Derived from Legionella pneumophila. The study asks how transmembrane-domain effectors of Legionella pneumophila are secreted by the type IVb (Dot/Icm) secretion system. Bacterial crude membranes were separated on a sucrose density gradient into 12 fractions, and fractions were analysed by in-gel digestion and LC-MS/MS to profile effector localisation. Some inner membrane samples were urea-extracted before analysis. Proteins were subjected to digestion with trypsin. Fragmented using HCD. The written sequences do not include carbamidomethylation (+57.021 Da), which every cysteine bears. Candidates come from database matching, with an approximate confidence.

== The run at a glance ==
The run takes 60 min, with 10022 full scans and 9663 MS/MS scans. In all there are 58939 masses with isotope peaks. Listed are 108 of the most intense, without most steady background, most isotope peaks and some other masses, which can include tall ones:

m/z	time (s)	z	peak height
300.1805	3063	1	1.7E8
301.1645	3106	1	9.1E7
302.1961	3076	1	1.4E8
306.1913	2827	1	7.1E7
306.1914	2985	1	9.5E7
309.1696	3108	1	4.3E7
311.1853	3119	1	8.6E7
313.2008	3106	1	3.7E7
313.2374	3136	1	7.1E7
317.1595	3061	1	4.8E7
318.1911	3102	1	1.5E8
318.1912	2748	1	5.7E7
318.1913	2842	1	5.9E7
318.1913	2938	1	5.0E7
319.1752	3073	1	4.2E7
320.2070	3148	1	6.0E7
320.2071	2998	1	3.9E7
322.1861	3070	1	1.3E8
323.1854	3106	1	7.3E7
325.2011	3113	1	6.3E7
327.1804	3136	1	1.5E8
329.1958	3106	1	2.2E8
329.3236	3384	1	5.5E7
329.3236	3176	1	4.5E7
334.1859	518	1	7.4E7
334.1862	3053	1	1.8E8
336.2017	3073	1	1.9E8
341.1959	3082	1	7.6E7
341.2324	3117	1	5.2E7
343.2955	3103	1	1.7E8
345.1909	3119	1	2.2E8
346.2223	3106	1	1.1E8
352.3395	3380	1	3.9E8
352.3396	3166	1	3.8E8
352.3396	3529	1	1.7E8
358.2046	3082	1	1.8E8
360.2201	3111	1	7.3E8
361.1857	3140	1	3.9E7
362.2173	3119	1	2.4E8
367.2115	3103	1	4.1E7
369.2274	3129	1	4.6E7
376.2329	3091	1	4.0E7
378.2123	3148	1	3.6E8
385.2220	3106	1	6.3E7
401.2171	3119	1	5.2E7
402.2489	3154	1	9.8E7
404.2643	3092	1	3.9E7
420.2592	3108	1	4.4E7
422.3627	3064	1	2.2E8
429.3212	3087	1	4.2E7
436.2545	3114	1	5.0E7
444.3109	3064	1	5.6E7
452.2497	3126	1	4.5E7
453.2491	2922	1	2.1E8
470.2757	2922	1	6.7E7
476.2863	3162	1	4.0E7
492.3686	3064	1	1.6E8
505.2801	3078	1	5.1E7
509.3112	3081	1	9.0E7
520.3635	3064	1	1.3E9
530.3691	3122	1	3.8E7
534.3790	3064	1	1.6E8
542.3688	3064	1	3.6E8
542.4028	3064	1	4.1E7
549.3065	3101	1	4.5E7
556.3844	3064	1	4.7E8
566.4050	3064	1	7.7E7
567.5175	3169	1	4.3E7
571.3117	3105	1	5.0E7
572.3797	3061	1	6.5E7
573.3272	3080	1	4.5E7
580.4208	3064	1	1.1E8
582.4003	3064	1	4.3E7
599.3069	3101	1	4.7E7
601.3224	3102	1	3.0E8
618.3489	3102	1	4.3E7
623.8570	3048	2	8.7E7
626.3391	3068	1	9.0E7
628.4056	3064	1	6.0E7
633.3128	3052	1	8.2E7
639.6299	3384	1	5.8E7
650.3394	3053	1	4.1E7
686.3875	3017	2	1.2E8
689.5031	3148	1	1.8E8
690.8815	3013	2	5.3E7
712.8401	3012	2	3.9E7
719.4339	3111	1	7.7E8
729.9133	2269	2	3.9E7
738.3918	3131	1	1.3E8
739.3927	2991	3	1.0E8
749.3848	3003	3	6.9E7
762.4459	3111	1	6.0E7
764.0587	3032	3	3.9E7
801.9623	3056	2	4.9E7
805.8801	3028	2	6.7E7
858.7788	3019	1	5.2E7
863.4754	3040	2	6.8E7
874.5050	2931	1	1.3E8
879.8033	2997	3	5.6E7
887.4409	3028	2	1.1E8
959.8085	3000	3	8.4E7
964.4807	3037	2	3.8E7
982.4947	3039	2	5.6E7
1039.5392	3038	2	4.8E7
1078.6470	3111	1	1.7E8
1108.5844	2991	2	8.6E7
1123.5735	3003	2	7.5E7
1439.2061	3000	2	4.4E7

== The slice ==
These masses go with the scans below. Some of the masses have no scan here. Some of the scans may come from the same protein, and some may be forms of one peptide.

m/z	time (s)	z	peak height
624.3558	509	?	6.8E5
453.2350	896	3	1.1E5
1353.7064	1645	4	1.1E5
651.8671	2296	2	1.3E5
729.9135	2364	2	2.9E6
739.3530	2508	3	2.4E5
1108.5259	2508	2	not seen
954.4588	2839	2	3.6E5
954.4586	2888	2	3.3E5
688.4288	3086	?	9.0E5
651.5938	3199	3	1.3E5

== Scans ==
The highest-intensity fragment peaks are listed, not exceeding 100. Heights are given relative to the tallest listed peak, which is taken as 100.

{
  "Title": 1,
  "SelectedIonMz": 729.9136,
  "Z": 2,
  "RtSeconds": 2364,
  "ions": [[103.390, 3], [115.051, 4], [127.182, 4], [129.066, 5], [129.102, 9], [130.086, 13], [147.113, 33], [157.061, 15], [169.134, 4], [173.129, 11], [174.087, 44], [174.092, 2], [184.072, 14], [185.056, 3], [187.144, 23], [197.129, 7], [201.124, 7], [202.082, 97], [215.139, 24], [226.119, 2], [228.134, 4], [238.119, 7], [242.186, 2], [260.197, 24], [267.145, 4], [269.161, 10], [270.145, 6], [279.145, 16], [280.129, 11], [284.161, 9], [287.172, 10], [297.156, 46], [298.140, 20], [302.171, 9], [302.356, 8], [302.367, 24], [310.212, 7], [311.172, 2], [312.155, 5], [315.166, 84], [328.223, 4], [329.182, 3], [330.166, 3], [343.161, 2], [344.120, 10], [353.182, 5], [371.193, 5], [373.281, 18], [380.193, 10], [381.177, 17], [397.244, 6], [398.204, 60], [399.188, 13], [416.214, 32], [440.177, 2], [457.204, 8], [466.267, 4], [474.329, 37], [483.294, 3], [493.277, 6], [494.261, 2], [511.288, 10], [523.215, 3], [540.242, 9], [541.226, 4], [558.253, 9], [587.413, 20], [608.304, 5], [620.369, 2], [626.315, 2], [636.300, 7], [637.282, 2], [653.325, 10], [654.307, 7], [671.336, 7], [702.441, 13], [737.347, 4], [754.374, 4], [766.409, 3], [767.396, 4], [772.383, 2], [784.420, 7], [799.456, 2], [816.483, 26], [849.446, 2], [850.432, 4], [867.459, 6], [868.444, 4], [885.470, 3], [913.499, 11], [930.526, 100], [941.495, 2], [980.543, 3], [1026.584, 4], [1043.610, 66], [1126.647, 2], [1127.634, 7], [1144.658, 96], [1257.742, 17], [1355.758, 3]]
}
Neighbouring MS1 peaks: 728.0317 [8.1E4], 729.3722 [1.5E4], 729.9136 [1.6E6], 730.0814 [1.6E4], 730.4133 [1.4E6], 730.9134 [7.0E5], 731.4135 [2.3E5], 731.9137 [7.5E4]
Fragment assignments: no assignments
Likeliest peptide: no peptide assigned

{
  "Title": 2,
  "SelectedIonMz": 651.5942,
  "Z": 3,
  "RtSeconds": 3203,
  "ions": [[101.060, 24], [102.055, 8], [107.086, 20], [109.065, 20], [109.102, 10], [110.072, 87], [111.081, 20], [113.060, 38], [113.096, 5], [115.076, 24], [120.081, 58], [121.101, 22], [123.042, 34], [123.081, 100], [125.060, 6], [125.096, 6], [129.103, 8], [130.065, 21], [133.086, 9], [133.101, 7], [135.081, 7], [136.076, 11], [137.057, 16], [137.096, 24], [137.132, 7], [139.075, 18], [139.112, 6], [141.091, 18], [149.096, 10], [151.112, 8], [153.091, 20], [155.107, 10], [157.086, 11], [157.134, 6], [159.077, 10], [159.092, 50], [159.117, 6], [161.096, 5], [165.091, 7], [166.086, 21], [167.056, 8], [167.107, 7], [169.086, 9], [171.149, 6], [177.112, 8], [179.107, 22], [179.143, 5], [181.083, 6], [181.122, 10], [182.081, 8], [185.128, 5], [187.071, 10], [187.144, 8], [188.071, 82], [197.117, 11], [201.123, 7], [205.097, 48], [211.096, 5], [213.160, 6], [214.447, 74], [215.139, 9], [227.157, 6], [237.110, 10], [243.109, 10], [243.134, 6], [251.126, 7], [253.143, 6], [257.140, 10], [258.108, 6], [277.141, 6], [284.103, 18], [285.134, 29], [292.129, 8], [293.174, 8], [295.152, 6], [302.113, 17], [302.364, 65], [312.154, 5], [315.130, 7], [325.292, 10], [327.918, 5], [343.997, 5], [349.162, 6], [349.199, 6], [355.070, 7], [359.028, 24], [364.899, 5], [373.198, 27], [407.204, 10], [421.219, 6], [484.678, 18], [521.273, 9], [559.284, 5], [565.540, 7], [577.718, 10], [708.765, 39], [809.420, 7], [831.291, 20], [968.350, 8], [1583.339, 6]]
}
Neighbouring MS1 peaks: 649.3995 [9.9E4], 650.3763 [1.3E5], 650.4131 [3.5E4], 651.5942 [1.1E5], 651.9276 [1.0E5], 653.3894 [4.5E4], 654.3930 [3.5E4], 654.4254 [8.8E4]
Fragment assignments: no assignments
Likeliest peptide: not identified

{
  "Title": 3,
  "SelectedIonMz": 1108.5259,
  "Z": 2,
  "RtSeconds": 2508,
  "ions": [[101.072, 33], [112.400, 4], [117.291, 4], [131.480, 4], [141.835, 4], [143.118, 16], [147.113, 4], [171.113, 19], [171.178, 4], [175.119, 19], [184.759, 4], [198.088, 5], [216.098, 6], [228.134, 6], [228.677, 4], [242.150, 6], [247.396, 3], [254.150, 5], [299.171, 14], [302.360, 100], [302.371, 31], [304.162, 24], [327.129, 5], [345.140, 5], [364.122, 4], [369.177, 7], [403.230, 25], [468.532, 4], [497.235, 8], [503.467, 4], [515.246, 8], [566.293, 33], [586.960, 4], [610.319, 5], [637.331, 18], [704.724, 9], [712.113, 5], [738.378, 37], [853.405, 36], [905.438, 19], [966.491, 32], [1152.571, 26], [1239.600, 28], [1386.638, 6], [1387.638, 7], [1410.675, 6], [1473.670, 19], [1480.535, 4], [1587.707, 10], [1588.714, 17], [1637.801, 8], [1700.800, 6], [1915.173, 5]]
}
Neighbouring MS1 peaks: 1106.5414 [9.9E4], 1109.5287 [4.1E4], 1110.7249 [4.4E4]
Fragment assignments: {"Imm-Q": 101.072, "a2": 143.118, "b2": 171.113, "y1": 175.119, "int. QS-H2O": 198.088, "int. QS": 216.098, "int. LN": 228.134, "int. LQ": 242.150, "b3": 299.171, "y2": 304.162, "int. QSE-H2O": 327.129, "int. QSE": 345.140, "b4-NH3": 369.177, "y3": 403.230, "b5-H2O": 497.235, "b5": 515.246, "y4": 566.293, "b6-H2O": 610.319, "y5": 637.331, "y6": 738.378, "y7": 853.405, "y8": 966.491, "y9": 1152.571, "y10": 1239.600, "y11": 1386.638, "y11 13C": 1387.638, "y12": 1473.670, "y13": 1587.707, "y13 13C": 1588.714, "y14": 1700.800}
Likeliest peptide: GLQSELNSM(+15.99)SWIDTAYVER with an M+1 precursor (confidence 99%)
Source protein: Cell division protein FtsQ (ftsQ, A0A2S6EV54)

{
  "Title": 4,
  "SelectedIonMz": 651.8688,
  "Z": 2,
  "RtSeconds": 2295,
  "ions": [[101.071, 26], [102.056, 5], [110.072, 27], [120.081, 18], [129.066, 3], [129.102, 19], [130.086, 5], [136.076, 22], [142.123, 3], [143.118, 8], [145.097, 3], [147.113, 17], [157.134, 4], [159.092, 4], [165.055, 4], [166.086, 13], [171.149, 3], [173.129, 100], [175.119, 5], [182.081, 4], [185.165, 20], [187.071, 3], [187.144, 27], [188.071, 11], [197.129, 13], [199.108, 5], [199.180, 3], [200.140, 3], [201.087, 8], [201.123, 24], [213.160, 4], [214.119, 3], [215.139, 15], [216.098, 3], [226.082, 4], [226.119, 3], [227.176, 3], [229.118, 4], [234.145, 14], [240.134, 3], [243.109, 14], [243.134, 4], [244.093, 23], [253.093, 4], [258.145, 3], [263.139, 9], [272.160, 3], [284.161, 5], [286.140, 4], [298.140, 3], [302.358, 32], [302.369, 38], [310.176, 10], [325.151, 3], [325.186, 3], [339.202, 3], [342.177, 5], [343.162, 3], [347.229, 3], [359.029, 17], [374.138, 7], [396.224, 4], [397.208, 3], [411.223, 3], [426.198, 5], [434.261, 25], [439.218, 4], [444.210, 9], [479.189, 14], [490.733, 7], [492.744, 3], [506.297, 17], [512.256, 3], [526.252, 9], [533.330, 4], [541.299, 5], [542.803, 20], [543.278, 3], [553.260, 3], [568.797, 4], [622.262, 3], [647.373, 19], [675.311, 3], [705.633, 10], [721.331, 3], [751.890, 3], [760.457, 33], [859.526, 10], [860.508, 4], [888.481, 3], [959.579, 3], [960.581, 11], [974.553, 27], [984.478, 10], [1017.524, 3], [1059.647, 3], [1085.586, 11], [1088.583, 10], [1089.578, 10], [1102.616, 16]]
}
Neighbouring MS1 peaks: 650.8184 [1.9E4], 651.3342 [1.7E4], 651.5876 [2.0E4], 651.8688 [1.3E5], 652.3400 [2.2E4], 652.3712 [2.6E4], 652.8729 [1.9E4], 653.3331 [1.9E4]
Fragment assignments: {"Imm-Q": 101.071, "y1-H2O": 129.102, "y1-NH3": 130.086, "y1": 147.113, "a2": 173.129, "b2": 201.123, "y2": 234.145, "int. QDV": 343.162, "y3": 347.229, "b4-H2O": 426.198, "y4": 434.261, "b4": 444.210, "b5-NH3": 526.252, "y5": 533.330, "y10-H2O^2": 542.803, "b5": 543.278, "y6": 647.373, "y7": 760.457, "y8": 859.526, "y9": 974.553, "y10-NH3": 1085.586, "y10": 1102.616}
Likeliest peptide: SIQDVLNVSLSK (confidence 99%)
Source protein: Glutathione synthase/Ribosomal protein S6 modification enzyme (Glutaminyl transferase) (rimK_1, A0A378K1H3)

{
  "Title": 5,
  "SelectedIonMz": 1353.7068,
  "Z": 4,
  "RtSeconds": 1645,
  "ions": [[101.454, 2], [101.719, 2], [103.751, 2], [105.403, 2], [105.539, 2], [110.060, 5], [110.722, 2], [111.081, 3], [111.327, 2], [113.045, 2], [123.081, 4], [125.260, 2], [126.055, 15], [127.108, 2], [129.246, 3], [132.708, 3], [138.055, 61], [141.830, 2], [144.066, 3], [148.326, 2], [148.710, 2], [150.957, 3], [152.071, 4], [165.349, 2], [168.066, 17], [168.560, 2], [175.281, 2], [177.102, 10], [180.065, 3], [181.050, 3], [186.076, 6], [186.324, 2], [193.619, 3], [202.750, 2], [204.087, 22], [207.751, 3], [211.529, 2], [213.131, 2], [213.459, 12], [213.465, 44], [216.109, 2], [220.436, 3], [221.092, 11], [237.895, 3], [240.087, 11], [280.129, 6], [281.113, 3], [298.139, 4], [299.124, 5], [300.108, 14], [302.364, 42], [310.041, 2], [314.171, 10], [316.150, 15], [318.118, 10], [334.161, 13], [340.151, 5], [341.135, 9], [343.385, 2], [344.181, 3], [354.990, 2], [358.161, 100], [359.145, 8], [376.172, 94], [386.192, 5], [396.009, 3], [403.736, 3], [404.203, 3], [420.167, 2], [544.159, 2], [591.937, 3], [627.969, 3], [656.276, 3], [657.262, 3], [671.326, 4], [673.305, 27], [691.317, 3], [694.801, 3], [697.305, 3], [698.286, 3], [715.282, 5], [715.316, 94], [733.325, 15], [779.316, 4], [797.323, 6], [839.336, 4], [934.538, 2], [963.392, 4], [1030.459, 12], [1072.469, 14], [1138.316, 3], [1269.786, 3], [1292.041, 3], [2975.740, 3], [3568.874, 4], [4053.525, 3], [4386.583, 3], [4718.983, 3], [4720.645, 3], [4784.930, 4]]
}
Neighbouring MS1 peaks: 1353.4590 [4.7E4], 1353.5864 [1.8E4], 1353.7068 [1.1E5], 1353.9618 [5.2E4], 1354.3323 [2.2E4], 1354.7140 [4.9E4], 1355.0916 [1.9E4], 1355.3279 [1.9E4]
Fragment assignments: no assignments
Likeliest peptide: no reliable match

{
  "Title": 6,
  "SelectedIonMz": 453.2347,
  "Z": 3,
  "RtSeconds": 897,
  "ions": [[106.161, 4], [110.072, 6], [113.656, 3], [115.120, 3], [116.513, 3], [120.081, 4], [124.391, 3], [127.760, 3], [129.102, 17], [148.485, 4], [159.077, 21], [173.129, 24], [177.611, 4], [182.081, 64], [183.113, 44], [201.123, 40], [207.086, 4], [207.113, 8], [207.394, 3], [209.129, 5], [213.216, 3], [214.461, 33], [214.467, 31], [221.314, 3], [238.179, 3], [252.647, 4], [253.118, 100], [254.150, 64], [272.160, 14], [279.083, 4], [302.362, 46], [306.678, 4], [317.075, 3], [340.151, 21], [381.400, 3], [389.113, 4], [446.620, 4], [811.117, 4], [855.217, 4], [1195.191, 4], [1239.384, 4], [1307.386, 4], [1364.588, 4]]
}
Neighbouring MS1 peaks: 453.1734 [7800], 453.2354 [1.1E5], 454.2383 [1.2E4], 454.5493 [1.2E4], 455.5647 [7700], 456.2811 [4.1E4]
Fragment assignments: no assignments
Likeliest peptide: not identified

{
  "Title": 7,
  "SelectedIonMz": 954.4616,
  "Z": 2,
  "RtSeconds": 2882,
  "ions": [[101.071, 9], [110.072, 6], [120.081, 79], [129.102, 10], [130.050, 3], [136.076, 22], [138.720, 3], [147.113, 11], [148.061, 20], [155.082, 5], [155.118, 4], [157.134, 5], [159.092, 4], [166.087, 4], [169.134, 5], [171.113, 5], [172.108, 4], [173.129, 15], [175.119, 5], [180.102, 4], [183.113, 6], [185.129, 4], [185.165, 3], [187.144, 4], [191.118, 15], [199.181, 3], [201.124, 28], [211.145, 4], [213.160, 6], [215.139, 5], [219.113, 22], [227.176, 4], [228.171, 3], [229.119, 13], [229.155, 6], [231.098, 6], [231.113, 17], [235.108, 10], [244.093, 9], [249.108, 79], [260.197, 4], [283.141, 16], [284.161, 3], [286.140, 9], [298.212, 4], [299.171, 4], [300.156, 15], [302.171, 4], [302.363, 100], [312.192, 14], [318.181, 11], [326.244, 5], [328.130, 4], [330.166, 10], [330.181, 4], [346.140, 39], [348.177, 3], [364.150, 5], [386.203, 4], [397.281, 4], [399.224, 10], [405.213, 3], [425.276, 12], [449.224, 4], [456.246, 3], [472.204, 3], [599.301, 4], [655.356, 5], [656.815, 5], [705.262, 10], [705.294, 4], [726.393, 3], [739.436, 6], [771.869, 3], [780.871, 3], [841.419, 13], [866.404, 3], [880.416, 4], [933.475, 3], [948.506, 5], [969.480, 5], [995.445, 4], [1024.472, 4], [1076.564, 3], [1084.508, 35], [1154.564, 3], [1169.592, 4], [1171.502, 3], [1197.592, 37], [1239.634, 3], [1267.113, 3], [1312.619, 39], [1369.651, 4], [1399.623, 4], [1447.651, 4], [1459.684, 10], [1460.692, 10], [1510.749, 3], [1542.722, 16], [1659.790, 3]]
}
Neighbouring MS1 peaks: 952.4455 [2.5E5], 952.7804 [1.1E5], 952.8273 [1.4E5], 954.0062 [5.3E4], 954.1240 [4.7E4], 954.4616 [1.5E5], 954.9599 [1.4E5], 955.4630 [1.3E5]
Fragment assignments: {"Imm-Q": 101.071, "Imm-H": 110.072, "Imm-F": 120.081, "y1-H2O": 130.050, "y1": 148.061, "int. SL-CO": 173.129, "int. SL-H2O": 183.113, "a2": 191.118, "int. SL": 201.124, "b2": 219.113, "int. DI": 229.119, "y2-H2O": 231.098, "int. DQ": 244.093, "y2": 249.108, "int. TVT-H2O": 284.161, "int. TVT": 302.171, "b3": 318.181, "y3-H2O": 330.166, "int. DFT-H2O": 346.140, "y3": 348.177, "int. DFT": 364.150, "b4": 405.213, "y4": 449.224, "int. DQDI": 472.204, "b11^2": 599.301, "b6": 655.356, "b12^2": 656.815, "b7": 726.393, "b14-H2O^2": 771.869, "b14^2": 780.871, "b8": 841.419, "b9": 969.480, "b10": 1084.508, "a11": 1169.592, "b11": 1197.592, "b12": 1312.619, "b13": 1459.684, "b13 13C": 1460.692, "b14-H2O": 1542.722, "b15": 1659.790}
Likeliest peptide: AFVSLHADQDIDFTVTE (confidence 90%)
Source protein: Large ribosomal subunit protein uL23 (rplW, Q5ZYP1)
Probable co-eluting peptide: VAIDLGVYGAPETFVIDK/2 at m/z 954.02, with y1 147.113, b2 171.113, b4 399.224, y8 948.506, y10 1076.564, y11 1239.634

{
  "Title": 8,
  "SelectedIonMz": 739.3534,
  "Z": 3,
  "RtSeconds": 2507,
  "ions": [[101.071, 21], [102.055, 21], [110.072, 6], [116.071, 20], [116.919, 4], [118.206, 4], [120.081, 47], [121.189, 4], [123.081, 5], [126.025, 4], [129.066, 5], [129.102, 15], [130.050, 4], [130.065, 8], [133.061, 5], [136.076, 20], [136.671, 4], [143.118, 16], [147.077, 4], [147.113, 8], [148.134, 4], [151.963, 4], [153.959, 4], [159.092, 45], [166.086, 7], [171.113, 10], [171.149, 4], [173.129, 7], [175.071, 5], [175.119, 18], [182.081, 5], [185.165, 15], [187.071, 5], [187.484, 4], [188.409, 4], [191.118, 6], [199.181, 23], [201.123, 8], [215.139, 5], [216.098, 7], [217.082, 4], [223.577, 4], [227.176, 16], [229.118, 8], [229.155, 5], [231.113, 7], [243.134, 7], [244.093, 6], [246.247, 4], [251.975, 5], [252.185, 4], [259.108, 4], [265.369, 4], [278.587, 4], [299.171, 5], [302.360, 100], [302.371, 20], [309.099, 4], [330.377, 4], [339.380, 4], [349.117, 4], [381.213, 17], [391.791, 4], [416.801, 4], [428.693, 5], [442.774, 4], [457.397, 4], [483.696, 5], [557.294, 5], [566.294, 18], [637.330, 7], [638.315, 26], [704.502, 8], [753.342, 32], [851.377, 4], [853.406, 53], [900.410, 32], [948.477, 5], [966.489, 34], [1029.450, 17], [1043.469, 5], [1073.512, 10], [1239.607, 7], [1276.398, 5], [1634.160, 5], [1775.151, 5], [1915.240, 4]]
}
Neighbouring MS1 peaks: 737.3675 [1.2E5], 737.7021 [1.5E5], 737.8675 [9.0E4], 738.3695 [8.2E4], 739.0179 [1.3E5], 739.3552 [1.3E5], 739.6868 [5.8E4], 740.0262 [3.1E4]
Fragment assignments: {"Imm-Q": 101.071, "Imm-E": 102.055, "Imm-Y": 136.076, "a2": 143.118, "Imm-W": 159.092, "b2": 171.113, "y1": 175.119, "b3": 299.171, "int. NSM(+15.99)": 349.117, "y4": 566.294, "y5": 637.330, "y7": 853.406, "y8-H2O": 948.477, "y8": 966.489, "y10": 1239.607}
Likeliest peptide: GLQSELNSM(+15.99)SWIDTAYVER with an M+1 precursor (confidence 90%)
Source protein: Cell division protein FtsQ (ftsQ, A0A2S6EV54)

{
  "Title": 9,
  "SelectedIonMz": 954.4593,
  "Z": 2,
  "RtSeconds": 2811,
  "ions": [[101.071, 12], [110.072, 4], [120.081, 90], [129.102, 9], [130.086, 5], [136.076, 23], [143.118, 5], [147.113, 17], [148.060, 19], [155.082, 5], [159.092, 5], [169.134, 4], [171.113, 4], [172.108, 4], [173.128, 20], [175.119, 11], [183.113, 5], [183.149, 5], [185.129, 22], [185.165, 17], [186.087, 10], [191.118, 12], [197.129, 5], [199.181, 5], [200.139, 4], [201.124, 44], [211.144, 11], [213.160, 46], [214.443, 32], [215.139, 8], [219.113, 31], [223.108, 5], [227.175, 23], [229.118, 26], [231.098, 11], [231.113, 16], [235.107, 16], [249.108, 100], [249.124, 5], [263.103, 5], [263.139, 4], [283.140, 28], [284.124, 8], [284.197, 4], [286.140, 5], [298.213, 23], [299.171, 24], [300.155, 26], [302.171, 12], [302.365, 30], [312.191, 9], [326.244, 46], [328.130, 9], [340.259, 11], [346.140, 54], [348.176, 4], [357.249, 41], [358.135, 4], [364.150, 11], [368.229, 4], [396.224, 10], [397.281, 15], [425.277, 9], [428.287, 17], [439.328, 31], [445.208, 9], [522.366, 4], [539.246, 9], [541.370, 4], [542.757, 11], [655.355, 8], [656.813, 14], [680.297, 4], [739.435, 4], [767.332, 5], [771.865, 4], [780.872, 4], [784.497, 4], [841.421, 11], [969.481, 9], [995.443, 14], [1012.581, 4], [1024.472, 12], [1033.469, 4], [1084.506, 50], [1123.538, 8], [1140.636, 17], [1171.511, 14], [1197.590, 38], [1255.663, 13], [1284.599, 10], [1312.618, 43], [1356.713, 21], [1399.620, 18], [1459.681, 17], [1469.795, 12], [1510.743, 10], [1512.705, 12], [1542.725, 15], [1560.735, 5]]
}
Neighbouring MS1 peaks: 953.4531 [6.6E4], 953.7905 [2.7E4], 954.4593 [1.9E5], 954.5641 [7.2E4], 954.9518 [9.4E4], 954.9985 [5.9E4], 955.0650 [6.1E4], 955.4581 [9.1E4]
The same precursor as scan 7. Shared peaks include that scan's b11, b12, b12^2, b13, b14^2, y1, y2 and y3.
Fragment assignments: {"Imm-Q": 101.071, "Imm-H": 110.072, "Imm-F": 120.081, "y1": 148.060, "a2": 191.118, "b2": 219.113, "y2-H2O": 231.098, "y2": 249.108, "int. TVT": 302.171, "int. DFT-H2O": 346.140, "y3": 348.176, "int. DFT": 364.150, "b10^2": 542.757, "b6": 655.355, "b12^2": 656.813, "b14-H2O^2": 771.865, "b14^2": 780.872, "b8": 841.421, "b9": 969.481, "b10": 1084.506, "b11": 1197.590, "b12": 1312.618, "b13": 1459.681, "b14-H2O": 1542.725, "b14": 1560.735}
Likeliest peptide: AFVSLHADQDIDFTVTE (confidence 99%)
Source protein: Large ribosomal subunit protein uL23 (rplW, Q5ZYP1)
Probable co-eluting peptide: VIILLTDGANNSGVLAPLK/2 at m/z 954.56, with y1 147.113, b2 213.160, b3 326.244, y3 357.249, y4 428.287, b4 439.328, y5 541.370, y8 784.497, y10 1012.581, y12 1140.636, y13 1255.663, y14 1356.713, y15 1469.795

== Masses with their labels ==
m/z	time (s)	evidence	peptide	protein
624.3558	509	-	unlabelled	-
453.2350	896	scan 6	unlabelled	-
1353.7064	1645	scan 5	unlabelled	-
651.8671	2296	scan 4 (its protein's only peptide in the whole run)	SIQDVLNVSLSK	Glutathione synthase/Ribosomal protein S6 modification enzyme (Glutaminyl transferase) (A0A378K1H3) (rests on one peptide)
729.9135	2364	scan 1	unlabelled	-
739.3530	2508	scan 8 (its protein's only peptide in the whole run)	GLQSELNSM(+15.99)SWIDTAYVER with an M+1 precursor	ftsQ (rests on one peptide)
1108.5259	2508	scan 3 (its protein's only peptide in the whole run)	GLQSELNSM(+15.99)SWIDTAYVER with an M+1 precursor	ftsQ (rests on one peptide)
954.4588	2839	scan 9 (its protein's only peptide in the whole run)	AFVSLHADQDIDFTVTE	rplW (rests on one peptide)
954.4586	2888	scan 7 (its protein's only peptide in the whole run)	AFVSLHADQDIDFTVTE	rplW (rests on one peptide)
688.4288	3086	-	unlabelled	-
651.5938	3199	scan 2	unlabelled	-